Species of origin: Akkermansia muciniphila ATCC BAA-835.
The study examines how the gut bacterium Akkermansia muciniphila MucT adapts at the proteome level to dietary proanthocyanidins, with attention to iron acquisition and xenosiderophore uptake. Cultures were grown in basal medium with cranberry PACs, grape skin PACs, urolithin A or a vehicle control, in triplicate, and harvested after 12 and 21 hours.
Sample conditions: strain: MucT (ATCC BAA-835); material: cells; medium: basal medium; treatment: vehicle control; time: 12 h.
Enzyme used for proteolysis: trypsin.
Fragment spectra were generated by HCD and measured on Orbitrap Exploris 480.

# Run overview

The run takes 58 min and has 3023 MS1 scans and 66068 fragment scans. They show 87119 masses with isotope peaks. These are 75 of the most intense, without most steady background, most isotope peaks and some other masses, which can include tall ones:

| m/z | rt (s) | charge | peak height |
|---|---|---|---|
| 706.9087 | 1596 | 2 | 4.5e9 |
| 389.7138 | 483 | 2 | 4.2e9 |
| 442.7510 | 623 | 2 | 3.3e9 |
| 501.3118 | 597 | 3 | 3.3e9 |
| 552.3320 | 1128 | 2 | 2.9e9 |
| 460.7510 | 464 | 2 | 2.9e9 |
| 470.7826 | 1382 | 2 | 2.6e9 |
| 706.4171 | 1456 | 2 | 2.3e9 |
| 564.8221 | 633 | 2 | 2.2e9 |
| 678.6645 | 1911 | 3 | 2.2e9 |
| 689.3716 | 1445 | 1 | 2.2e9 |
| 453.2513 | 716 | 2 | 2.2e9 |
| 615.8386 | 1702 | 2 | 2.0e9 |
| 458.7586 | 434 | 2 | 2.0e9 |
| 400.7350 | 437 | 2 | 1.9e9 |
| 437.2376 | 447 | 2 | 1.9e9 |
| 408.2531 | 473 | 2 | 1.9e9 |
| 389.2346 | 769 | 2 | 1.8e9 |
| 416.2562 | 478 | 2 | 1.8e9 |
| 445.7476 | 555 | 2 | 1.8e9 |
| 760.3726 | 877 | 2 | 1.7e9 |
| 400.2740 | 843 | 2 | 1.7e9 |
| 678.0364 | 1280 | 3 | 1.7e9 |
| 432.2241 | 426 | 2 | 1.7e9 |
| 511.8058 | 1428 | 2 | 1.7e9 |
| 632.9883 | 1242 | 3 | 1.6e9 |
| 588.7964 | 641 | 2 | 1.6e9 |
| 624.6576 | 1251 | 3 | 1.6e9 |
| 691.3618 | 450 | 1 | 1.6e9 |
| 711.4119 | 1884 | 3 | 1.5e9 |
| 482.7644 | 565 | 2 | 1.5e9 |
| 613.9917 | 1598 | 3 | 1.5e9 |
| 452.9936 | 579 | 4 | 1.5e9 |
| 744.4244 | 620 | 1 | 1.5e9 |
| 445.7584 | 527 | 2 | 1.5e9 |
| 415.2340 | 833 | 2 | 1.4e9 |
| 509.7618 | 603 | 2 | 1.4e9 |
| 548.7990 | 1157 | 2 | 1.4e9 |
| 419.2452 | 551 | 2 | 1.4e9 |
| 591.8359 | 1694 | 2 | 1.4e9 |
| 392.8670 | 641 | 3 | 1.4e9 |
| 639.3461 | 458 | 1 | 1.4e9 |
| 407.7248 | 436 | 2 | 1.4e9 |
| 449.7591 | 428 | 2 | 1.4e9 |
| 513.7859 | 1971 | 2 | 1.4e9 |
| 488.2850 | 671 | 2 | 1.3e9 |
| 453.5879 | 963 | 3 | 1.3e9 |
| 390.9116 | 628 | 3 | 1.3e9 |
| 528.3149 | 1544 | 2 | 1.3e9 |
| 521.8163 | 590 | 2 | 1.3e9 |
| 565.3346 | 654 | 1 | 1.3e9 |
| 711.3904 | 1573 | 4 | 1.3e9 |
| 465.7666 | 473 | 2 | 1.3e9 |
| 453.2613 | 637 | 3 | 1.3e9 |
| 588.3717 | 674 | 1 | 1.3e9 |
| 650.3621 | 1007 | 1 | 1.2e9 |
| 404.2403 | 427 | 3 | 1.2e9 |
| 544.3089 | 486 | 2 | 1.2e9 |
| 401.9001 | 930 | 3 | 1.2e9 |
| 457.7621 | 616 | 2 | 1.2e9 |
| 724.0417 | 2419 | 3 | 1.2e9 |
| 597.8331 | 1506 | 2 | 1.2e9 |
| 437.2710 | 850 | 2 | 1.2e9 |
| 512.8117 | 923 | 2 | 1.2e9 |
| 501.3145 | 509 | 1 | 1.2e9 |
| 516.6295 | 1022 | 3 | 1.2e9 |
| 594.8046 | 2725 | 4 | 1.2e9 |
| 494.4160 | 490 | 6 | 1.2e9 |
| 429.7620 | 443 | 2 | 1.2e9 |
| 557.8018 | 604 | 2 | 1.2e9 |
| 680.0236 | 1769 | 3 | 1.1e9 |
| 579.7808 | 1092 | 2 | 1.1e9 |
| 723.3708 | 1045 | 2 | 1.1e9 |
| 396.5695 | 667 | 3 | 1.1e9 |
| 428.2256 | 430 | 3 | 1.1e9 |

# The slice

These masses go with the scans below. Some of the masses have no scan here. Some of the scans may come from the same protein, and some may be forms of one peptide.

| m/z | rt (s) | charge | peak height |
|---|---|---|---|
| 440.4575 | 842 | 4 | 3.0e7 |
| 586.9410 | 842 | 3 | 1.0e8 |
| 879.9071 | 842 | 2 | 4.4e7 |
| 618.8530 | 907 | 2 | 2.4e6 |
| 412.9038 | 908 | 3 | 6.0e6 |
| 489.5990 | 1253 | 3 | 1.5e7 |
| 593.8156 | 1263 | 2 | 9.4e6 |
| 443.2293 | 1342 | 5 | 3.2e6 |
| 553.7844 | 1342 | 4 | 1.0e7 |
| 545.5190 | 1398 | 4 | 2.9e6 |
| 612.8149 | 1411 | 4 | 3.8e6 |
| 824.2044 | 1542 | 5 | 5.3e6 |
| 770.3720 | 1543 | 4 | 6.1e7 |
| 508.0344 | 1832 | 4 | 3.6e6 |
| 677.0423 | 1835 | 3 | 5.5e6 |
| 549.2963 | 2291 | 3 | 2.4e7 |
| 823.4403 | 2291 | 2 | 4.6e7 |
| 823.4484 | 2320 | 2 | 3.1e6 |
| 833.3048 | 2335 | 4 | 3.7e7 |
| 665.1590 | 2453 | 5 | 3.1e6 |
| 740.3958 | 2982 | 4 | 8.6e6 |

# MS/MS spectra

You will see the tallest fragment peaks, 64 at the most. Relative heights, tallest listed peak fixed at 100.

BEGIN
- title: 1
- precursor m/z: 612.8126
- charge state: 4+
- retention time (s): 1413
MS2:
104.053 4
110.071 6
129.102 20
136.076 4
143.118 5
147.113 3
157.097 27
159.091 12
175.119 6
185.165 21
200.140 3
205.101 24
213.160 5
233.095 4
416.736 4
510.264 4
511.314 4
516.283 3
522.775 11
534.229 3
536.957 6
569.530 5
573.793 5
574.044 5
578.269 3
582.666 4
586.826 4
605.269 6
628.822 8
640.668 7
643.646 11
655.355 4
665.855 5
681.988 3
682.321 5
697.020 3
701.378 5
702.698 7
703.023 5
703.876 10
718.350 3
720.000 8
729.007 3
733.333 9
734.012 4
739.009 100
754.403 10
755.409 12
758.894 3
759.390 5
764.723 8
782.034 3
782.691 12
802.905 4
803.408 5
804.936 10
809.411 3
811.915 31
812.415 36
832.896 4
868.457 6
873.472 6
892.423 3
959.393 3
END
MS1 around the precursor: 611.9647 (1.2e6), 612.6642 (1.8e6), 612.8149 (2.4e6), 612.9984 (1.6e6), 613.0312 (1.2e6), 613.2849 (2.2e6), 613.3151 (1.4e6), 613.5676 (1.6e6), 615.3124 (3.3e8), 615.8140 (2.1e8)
Assigned peaks: 110.071 -> H immonium; 129.102 -> a(2)+; 157.097 -> b(2)+; 159.091 -> W immonium; 175.119 -> y(1)+; 416.736 -> y(7)++; 522.775 -> y(9)++; 536.957 -> y(14)+++; 573.793 -> y(18)++++; 574.044 -> y(18)++++ iso1; 586.826 -> y(10)++; 640.668 -> y(16)+++; 655.355 -> y(11)++; 702.698 -> y(17)+++; 755.409 -> y(13)++; 764.723 -> y(18)+++; 804.936 -> y(14)++; 873.472 -> y(15)++
What it could be:
* GVWWC[Propionamide]HVTVHKPDSTAERLR (prob. 85%)

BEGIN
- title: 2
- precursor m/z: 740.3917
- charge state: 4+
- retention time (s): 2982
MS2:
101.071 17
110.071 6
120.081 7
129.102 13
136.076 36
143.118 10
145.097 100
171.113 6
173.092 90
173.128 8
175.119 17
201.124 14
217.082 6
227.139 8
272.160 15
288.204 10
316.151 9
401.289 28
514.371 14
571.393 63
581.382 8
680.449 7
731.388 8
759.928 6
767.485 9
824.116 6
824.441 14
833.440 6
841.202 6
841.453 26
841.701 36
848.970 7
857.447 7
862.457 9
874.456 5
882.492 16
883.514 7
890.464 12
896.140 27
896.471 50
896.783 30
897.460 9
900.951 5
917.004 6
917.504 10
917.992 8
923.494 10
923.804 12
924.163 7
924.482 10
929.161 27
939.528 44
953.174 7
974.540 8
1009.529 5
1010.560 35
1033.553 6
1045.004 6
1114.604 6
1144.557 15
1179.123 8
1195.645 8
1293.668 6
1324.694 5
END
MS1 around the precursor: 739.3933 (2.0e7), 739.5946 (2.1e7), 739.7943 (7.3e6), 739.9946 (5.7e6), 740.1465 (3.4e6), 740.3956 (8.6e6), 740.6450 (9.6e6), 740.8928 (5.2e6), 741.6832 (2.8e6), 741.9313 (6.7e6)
Assigned peaks: 101.071 -> Q immonium; 110.071 -> H immonium; 120.081 -> F immonium; 175.119 -> y(1)+; 288.204 -> y(2)+; 939.528 -> y(8)+; 1010.560 -> y(9)+; 1114.604 -> y(19)++; 1179.123 -> y(20)++
What it could be:
* LPQDFEHAVNSPRWRNAHMNIGVIR isolated at M+1 (prob. 45%)

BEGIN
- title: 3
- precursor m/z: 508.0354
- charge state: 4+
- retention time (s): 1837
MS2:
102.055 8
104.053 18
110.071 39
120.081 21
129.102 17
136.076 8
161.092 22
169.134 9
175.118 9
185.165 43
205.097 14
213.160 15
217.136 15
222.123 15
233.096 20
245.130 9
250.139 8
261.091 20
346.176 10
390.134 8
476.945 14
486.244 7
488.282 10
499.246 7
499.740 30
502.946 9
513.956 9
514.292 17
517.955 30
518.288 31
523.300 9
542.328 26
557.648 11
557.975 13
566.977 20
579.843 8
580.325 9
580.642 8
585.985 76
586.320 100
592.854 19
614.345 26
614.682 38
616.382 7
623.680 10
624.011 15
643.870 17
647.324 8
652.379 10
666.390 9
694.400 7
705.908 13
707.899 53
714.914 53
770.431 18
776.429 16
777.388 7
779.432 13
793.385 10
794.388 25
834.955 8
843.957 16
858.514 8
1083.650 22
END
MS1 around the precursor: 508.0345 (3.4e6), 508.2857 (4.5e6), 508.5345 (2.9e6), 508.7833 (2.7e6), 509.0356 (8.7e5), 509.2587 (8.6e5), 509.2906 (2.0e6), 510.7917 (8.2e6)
Assigned peaks: 110.071 -> H immonium; 120.081 -> F immonium; 161.092 -> y(2)+; 250.139 -> b(4)++; 514.292 -> b(9)-H2O++; 517.955 -> b(13)+++; 518.288 -> b(13)+++ iso1; 523.300 -> b(9)++; 566.977 -> b(14)+++; 579.843 -> b(10)++; 585.985 -> b(15)+++; 586.320 -> b(15)+++ iso1; 623.680 -> b(16)+++; 624.011 -> b(16)+++ iso1; 643.870 -> b(11)++; 707.899 -> b(12)++; 776.429 -> b(13)++
What it could be:
* ARRDKIFASIQQHFGIAA (prob. 99%)

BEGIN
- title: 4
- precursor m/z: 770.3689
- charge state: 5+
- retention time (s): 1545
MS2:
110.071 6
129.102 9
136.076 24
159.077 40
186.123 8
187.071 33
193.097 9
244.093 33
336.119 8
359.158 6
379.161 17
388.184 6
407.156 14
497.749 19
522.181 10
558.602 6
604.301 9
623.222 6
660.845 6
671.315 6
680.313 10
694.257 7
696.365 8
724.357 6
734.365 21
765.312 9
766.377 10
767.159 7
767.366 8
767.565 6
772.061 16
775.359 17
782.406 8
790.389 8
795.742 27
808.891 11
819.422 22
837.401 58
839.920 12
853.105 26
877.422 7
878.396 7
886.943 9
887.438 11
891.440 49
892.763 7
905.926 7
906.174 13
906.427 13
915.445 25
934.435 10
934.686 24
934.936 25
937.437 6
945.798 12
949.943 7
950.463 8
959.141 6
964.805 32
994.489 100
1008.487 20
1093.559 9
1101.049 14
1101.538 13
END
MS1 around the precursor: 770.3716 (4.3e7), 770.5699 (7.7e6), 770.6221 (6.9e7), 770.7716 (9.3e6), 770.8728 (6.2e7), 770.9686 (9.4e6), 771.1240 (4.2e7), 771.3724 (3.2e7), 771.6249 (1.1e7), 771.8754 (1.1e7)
Assigned peaks: 110.071 -> H immonium; 388.184 -> y(7)++; 765.312 -> b(7)-H2O+; 775.359 -> y(7)+; 790.389 -> y(14)++
What it could be:
* INDDNPNHHLWNNRGVWWCHVTVHKPDSTAER (prob. 60%)
Apparently also in the isolation window: DAGYDTAAIGKWGVGGGGQSHVPMTAGPHQR/4 at m/z 770.37, with 187.071 -> b(2)+; 244.093 -> b(3)+; 407.156 -> b(4)+; 522.181 -> b(5)+; 994.489 -> y(9)+; 1093.559 -> y(10)+

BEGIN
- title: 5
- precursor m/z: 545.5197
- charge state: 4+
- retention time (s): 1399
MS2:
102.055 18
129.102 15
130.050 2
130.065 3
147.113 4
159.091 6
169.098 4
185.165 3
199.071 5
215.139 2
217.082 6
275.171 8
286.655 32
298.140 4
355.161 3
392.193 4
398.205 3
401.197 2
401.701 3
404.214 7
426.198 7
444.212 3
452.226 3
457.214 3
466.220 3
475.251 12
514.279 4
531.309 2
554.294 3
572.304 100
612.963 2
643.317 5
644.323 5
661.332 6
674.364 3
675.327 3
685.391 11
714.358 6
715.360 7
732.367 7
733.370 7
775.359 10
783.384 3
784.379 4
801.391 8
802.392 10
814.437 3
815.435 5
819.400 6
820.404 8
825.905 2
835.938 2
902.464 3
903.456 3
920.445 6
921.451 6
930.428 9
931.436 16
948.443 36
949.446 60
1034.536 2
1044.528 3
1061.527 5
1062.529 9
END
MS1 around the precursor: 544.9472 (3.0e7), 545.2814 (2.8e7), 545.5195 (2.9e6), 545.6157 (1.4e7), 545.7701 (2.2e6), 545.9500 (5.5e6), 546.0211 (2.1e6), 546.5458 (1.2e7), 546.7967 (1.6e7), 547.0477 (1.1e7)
Assigned peaks: no ion series assigned
What it could be: unassigned

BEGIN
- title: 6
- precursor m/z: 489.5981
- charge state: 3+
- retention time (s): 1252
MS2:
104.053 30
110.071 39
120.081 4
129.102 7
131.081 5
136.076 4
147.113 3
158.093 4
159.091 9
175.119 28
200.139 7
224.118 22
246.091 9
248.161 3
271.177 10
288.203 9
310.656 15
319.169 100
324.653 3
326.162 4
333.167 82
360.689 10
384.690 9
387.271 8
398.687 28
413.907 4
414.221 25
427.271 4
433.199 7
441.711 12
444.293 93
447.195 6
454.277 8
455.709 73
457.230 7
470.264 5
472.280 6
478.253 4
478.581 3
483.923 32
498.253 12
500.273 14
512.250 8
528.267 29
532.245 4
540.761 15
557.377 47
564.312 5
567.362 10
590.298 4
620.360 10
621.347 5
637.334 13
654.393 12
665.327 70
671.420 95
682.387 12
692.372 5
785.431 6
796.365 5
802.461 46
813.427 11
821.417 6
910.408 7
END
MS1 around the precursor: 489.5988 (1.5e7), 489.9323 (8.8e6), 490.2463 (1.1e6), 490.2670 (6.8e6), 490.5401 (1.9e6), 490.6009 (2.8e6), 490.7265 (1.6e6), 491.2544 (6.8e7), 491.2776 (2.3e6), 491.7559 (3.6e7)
Assigned peaks: 104.053 -> M immonium; 110.071 -> H immonium; 158.093 -> y(1)-NH3+; 159.091 -> W immonium; 175.119 -> y(1)+; 246.091 -> int. MN; 271.177 -> y(2)-NH3+; 288.203 -> y(2)+; 324.653 -> b(5)-NH3++; 326.162 -> b(2)-NH3+; 333.167 -> b(5)++; 387.271 -> y(3)+; 398.687 -> b(6)++; 427.271 -> y(4)-NH3+; 444.293 -> y(4)+; 447.195 -> b(7)-NH3++; 455.709 -> b(7)++; 457.230 -> b(3)+; 470.264 -> y(8)++; 483.923 -> parent-NH3+++; 500.273 -> a(4)+; 512.250 -> b(8)++; 528.267 -> b(4)+; 532.245 -> b(9)-NH3++; 540.761 -> b(9)++; 557.377 -> y(5)+; 590.298 -> b(10)++; 637.334 -> a(5)+; 654.393 -> y(6)-NH3+; 665.327 -> b(5)+; 671.420 -> y(6)+; 785.431 -> y(7)-NH3+; 796.365 -> b(6)+; 802.461 -> y(7)+; 910.408 -> b(7)+
What it could be:
* WRNAHMNIGVIR (prob. 99%)

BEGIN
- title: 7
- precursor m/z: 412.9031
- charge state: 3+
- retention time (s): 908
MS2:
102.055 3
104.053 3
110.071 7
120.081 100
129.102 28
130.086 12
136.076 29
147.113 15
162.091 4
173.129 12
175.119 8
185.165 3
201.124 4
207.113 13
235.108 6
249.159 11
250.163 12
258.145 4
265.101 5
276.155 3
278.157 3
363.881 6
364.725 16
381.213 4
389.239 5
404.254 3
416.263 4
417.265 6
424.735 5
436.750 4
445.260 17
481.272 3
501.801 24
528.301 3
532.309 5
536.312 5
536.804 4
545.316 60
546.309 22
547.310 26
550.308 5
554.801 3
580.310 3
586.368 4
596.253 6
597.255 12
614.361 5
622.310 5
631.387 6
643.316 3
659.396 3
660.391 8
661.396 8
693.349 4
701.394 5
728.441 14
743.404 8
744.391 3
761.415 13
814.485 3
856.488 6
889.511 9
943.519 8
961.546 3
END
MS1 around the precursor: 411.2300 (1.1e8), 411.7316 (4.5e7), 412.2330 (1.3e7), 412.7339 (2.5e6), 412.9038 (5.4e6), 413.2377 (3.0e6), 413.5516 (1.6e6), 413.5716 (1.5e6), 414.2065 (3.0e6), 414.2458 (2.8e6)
Assigned peaks: 102.055 -> E immonium; 120.081 -> F immonium; 129.102 -> y(1)-H2O+; 130.086 -> y(1)-NH3+; 147.113 -> y(1)+; 173.129 -> int. SL-CO; 201.124 -> int. SL; 207.113 -> a(2)+; 235.108 -> b(2)+; 258.145 -> y(2)-H2O+; 276.155 -> y(2)+; 363.881 -> y(9)+++; 381.213 -> y(6)++; 389.239 -> y(3)+; 424.735 -> b(7)++; 436.750 -> y(7)-NH3++; 445.260 -> y(7)++; 481.272 -> b(8)++; 501.801 -> y(8)++; 536.312 -> y(9)-H2O++; 536.804 -> y(9)-NH3++; 545.316 -> y(9)++; 743.404 -> y(6)-H2O+; 744.391 -> y(6)-NH3+; 761.415 -> y(6)+; 889.511 -> y(7)+; 961.546 -> b(8)+
What it could be:
* FSLKTRDIEK (prob. 99%)

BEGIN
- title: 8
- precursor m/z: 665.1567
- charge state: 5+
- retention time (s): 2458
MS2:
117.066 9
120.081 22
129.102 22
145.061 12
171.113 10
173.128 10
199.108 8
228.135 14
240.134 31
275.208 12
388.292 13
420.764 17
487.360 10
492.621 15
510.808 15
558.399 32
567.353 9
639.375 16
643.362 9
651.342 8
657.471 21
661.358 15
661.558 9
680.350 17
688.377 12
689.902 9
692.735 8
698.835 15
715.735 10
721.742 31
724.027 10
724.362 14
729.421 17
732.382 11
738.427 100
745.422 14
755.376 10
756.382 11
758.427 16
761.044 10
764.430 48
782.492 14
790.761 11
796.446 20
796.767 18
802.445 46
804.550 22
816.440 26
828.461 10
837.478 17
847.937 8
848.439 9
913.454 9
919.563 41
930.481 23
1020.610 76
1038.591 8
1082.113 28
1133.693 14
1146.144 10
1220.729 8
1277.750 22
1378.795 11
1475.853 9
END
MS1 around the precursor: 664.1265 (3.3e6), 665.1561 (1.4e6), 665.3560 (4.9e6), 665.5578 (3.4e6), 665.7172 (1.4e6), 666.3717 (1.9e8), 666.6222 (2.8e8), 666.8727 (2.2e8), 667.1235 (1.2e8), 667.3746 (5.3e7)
Assigned peaks: 120.081 -> F immonium; 643.362 -> y(6)+; 651.342 -> y(18)+++; 661.558 -> parent-H2O^5; 680.350 -> y(19)+++; 698.835 -> y(12)++; 724.027 -> y(20)+++; 724.362 -> y(20)+++ iso1; 755.376 -> y(13)++; 782.492 -> b(7)+; 847.937 -> y(15)++; 848.439 -> y(15)++ iso1
What it could be:
* IRQILTGLEQMSGSIGKLPQDFEHAVNSPR (prob. 90%)

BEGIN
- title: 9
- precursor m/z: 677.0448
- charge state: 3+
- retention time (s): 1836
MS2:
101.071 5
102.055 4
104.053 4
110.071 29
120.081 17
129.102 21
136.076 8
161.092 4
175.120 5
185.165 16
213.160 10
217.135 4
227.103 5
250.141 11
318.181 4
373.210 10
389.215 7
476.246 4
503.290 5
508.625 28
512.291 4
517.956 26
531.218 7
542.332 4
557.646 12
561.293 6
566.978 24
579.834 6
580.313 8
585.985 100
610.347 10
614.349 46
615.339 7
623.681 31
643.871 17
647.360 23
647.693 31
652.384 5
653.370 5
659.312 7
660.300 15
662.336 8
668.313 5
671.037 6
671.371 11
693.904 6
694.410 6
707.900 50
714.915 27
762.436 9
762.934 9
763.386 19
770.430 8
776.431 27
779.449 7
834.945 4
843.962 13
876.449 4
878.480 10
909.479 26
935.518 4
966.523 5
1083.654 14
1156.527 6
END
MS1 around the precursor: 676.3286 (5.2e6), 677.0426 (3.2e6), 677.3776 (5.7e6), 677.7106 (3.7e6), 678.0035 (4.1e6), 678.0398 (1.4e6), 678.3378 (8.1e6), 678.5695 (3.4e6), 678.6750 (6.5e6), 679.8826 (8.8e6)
The same neutral mass as scan 3, at another charge and at about the same time. Shared peaks include that scan's b(4)++, b(10)++, b(11)++, b(12)++, b(13)++ and y(2)+.
Assigned peaks: 101.071 -> Q immonium; 110.071 -> H immonium; 120.081 -> F immonium; 161.092 -> y(2)+; 250.141 -> b(4)++; 318.181 -> int. FGI; 579.834 -> b(10)++; 610.347 -> b(5)-NH3+; 643.871 -> b(11)++; 671.037 -> parent-H2O+++; 671.371 -> parent-NH3+++; 707.900 -> b(12)++; 776.431 -> b(13)++; 878.480 -> b(15)++
What it could be:
* ARRDKIFASIQQHFGIAA (prob. 90%)

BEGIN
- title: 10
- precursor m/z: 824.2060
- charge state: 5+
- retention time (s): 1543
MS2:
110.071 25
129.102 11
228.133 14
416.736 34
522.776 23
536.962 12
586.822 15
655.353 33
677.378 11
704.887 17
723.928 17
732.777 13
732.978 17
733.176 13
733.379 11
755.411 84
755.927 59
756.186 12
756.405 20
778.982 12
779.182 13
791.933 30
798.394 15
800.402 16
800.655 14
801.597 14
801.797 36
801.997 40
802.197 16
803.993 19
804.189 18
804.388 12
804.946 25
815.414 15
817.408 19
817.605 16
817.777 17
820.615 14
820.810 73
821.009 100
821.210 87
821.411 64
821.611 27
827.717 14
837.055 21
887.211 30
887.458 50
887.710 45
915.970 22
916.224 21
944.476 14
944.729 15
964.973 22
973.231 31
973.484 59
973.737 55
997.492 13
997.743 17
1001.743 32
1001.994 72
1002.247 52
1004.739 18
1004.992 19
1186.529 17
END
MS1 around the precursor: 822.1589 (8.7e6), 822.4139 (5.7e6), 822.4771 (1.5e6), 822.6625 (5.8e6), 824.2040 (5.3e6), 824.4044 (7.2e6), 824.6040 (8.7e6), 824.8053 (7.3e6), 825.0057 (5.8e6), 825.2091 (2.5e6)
Compared with scan 1, the neutral mass is about 1668.77 Da heavier. The peaks in common include scan 1's y(7)++, y(9)++, y(10)++, y(11)++, y(13)++, y(14)++ and y(14)+++.
Assigned peaks: 110.071 -> H immonium; 228.133 -> b(2)+; 416.736 -> y(7)++; 522.776 -> y(9)++; 536.962 -> y(14)+++; 586.822 -> y(10)++; 655.353 -> y(11)++; 704.887 -> y(12)++; 755.411 -> y(13)++; 804.946 -> y(14)++; 915.970 -> y(16)-H2O++; 1186.529 -> b(19)++
What it could be:
* INDDNPNHHLWNNRGVWWCHVTVHKPDSTAERLR (prob. 90%)

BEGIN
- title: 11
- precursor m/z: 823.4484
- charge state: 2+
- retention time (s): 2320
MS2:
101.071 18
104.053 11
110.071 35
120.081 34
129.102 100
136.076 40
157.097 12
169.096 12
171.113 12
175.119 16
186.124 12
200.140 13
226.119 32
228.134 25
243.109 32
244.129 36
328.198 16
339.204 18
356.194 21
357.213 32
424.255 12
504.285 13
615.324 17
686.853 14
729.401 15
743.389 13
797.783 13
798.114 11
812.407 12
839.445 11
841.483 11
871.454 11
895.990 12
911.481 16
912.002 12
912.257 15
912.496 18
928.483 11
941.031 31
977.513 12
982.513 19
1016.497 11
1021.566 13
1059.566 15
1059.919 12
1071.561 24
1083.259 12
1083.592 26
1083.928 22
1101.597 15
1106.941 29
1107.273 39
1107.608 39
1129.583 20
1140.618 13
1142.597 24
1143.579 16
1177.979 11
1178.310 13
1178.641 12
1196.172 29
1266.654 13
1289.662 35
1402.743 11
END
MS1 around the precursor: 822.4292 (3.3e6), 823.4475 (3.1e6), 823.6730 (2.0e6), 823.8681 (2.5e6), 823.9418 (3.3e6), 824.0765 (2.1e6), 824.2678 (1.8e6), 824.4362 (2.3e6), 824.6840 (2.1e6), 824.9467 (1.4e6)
Assigned peaks: 101.071 -> Q immonium; 110.071 -> H immonium; 120.081 -> F immonium; 226.119 -> b(2)-H2O+; 244.129 -> b(2)+; 339.204 -> b(3)-H2O+; 357.213 -> b(3)+; 504.285 -> b(4)+; 615.324 -> y(6)+; 686.853 -> b(12)++; 743.389 -> y(7)+; 871.454 -> y(8)+; 1071.561 -> y(10)+; 1142.597 -> y(11)+; 1289.662 -> y(12)+; 1402.743 -> y(13)+
What it could be:
* DKIFASIQQHFGIAA (prob. 90%)

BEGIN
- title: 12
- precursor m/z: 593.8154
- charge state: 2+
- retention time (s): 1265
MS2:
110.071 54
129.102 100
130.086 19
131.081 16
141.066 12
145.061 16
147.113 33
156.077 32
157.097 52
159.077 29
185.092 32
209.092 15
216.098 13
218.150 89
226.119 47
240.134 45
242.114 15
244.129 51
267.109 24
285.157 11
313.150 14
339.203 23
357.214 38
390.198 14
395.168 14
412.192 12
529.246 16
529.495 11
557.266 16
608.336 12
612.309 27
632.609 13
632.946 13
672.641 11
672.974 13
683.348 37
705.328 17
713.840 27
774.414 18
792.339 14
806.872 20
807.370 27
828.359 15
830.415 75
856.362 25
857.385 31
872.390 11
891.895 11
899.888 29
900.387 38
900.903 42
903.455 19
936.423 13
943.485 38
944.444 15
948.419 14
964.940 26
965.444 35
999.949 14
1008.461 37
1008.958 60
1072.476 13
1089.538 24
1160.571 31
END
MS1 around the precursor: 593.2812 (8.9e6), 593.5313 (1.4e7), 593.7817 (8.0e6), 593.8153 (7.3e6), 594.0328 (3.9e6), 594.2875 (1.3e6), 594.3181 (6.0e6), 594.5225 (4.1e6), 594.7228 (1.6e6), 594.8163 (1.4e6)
Against scan 11, the neutral mass is about 459.27 Da lighter. Recurring here: scan 11's b(2)+ and b(3)+. Shifted by that mass: that scan's y(8)+ to 412.192 (y(3)+ here), y(10)+ to 612.309 (y(5)+ here), y(12)+ to 830.415 (y(7)+ here).
Assigned peaks: 110.071 -> H immonium; 156.077 -> y(1)+; 226.119 -> b(2)-H2O+; 244.129 -> b(2)+; 267.109 -> y(2)-NH3+; 339.203 -> b(3)-H2O+; 357.214 -> b(3)+; 395.168 -> y(3)-NH3+; 412.192 -> y(3)+; 612.309 -> y(5)+; 683.348 -> y(6)+; 830.415 -> y(7)+
What it could be:
* DKIFASIQQH (prob. 99%)

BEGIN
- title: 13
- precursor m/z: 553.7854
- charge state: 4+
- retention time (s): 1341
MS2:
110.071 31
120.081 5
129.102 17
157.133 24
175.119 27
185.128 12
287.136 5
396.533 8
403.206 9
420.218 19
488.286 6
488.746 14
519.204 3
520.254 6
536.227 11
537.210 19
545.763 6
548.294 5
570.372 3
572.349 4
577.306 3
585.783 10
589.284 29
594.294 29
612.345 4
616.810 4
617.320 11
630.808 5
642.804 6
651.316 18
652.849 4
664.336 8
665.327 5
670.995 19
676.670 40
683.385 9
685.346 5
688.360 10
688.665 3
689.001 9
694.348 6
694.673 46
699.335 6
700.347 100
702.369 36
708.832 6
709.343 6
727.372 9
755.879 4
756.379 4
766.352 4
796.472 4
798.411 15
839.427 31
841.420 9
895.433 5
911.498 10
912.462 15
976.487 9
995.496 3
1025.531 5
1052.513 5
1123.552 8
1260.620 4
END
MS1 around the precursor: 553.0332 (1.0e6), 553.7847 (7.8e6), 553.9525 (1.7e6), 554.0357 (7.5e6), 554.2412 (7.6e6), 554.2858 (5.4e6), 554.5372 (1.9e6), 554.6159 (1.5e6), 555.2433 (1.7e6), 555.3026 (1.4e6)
Assigned peaks: 110.071 -> H immonium; 157.133 -> a(2)+; 175.119 -> y(1)+; 185.128 -> b(2)+; 396.533 -> y(9)+++; 403.206 -> y(3)+; 420.218 -> y(6)++; 488.746 -> y(7)++; 545.763 -> y(8)++; 585.783 -> y(9)-NH3++; 589.284 -> y(4)+; 594.294 -> y(9)++; 642.804 -> y(10)-NH3++; 651.316 -> y(10)++; 676.670 -> y(16)+++; 685.346 -> y(5)-NH3+; 700.347 -> y(17)+++; 702.369 -> y(5)+; 708.832 -> y(11)++; 755.879 -> b(13)++; 756.379 -> b(13)++ iso1; 796.472 -> b(7)+; 839.427 -> y(6)+; 911.498 -> b(8)+; 976.487 -> y(7)+; 1025.531 -> b(9)+
What it could be:
* IALRINDDNPNHHLWNNR (prob. 99%)

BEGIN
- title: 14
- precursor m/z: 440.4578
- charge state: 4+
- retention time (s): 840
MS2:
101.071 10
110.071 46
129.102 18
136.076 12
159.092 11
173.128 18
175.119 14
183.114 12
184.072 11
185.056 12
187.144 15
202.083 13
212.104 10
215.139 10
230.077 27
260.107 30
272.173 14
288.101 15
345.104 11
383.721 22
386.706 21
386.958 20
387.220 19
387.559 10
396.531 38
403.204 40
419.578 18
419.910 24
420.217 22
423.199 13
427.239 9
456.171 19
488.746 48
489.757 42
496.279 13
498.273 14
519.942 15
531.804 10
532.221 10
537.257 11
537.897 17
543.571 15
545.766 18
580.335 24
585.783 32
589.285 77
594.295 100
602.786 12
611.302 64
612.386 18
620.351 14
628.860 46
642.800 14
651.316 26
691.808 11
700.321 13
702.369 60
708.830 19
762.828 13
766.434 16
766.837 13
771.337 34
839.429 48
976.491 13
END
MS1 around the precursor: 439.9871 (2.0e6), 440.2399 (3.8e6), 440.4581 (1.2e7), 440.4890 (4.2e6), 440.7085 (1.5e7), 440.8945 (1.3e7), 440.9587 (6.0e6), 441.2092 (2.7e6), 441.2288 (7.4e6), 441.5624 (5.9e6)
Relative to scan 13, this peptide measures about 453.31 Da lighter. Shared peaks include scan 13's y(6)++, y(7)+, y(7)++, y(8)++, y(9)++, y(9)+++, y(10)++ and y(11)++.
Assigned peaks: 110.071 -> H immonium; 159.092 -> W immonium; 175.119 -> y(1)+; 202.083 -> int. ND-CO; 212.104 -> int. NP; 230.077 -> int. ND; 345.104 -> int. NDD; 396.531 -> y(9)+++; 403.204 -> y(3)+; 420.217 -> y(6)++; 488.746 -> y(7)++; 537.257 -> y(8)-NH3++; 545.766 -> y(8)++; 585.783 -> y(9)-NH3++; 589.285 -> y(4)+; 594.295 -> y(9)++; 642.800 -> y(10)-NH3++; 651.316 -> y(10)++; 700.321 -> y(11)-NH3++; 702.369 -> y(5)+; 708.830 -> y(11)++; 839.429 -> y(6)+; 976.491 -> y(7)+
What it could be:
* INDDNPNHHLWNNR (prob. 99%)

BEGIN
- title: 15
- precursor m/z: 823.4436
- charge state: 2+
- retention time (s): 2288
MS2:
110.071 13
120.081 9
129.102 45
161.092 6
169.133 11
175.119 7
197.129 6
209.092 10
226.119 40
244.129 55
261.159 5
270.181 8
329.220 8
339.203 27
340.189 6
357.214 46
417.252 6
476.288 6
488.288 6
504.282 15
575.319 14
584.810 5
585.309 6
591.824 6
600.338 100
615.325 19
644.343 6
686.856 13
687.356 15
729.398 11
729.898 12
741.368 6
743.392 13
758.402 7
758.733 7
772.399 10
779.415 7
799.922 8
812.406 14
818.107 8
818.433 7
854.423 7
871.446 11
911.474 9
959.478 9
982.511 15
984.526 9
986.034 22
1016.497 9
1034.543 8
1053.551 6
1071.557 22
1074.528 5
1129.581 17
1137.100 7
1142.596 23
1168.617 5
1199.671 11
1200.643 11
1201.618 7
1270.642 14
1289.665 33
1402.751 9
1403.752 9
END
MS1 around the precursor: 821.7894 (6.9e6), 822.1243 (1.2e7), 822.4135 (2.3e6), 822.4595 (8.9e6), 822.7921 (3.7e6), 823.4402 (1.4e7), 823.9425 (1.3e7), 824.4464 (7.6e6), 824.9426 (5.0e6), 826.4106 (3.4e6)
Same precursor as scan 11. Recurring here: scan 11's b(4)+, b(12)++, y(6)+, y(8)+, y(10)+, y(11)+, y(12)+ and y(13)+.
Assigned peaks: 110.071 -> H immonium; 120.081 -> F immonium; 161.092 -> y(2)+; 226.119 -> b(2)-H2O+; 244.129 -> b(2)+; 261.159 -> int. IF; 329.220 -> a(3)+; 339.203 -> b(3)-H2O+; 340.189 -> b(3)-NH3+; 357.214 -> b(3)+; 476.288 -> a(4)+; 504.282 -> b(4)+; 575.319 -> b(5)+; 584.810 -> b(10)++; 585.309 -> b(10)++ iso1; 615.325 -> y(6)+; 644.343 -> b(6)-H2O+; 686.856 -> b(12)++; 687.356 -> b(12)++ iso1; 758.402 -> b(7)-NH3+; 854.423 -> y(8)-NH3+; 871.446 -> y(8)+; 984.526 -> y(9)+; 1053.551 -> y(10)-H2O+; 1071.557 -> y(10)+; 1142.596 -> y(11)+; 1168.617 -> b(10)+; 1289.665 -> y(12)+; 1402.751 -> y(13)+; 1403.752 -> y(13)+ iso1
What it could be:
* DKIFASIQQHFGIAA (prob. 99%)

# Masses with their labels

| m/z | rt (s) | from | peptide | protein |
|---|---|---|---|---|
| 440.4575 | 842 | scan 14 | INDDNPNHHLWNNR | Uncharacterized protein (B2URC8) |
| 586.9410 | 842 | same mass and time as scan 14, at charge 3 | INDDNPNHHLWNNR | Uncharacterized protein (B2URC8) |
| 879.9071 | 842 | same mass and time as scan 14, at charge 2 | INDDNPNHHLWNNR | Uncharacterized protein (B2URC8) |
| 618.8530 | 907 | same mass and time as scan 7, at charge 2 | FSLKTRDIEK | Uncharacterized protein (B2URC8) |
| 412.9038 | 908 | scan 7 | FSLKTRDIEK | Uncharacterized protein (B2URC8) |
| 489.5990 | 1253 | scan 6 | WRNAHMNIGVIR | Glycosyl transferase family 2 (B2UN95) |
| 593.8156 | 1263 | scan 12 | DKIFASIQQH | Uncharacterized protein (B2URC8) |
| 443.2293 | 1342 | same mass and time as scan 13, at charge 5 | IALRINDDNPNHHLWNNR | Uncharacterized protein (B2URC8) |
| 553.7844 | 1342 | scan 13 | IALRINDDNPNHHLWNNR | Uncharacterized protein (B2URC8) |
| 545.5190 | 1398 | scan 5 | no label | - |
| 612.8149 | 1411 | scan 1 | GVWWC[Propionamide]HVTVHKPDSTAERLR | Uncharacterized protein (B2URC8) |
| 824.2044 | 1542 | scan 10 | INDDNPNHHLWNNRGVWWCHVTVHKPDSTAERLR | Uncharacterized protein (B2URC8) |
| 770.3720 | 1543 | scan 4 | INDDNPNHHLWNNRGVWWCHVTVHKPDSTAER (uncertain) | Uncharacterized protein (B2URC8), if the peptide is right |
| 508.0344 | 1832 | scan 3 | ARRDKIFASIQQHFGIAA | Uncharacterized protein (B2URC8) |
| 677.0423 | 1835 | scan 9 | ARRDKIFASIQQHFGIAA | Uncharacterized protein (B2URC8) |
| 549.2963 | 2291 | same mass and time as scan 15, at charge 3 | DKIFASIQQHFGIAA | Uncharacterized protein (B2URC8) |
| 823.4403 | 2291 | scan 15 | DKIFASIQQHFGIAA | Uncharacterized protein (B2URC8) |
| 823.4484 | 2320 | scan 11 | DKIFASIQQHFGIAA | Uncharacterized protein (B2URC8) |
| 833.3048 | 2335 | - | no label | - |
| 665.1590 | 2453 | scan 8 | IRQILTGLEQMSGSIGKLPQDFEHAVNSPR | Glycosyl transferase family 2 (B2UN95) |
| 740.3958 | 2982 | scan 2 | LPQDFEHAVNSPRWRNAHMNIGVIR isolated at M+1 (only a guess) | Glycosyl transferase family 2 (B2UN95), if the peptide is right |

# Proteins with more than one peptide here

- Scans 1, 3, 7, 9, 10, 11, 12, 13, 14 and 15: 8 peptides of Uncharacterized protein (Amuc_1188, B2URC8). These scans cover residues 7-54 and 57-74 of its 74 residues. Scan 4 may belong here too.
- Scans 6 and 8: 2 peptides of Glycosyl transferase family 2 (Amuc_1892, B2UN95). These scans cover residues 232-273 of its 277 residues. Scan 2 may belong here too.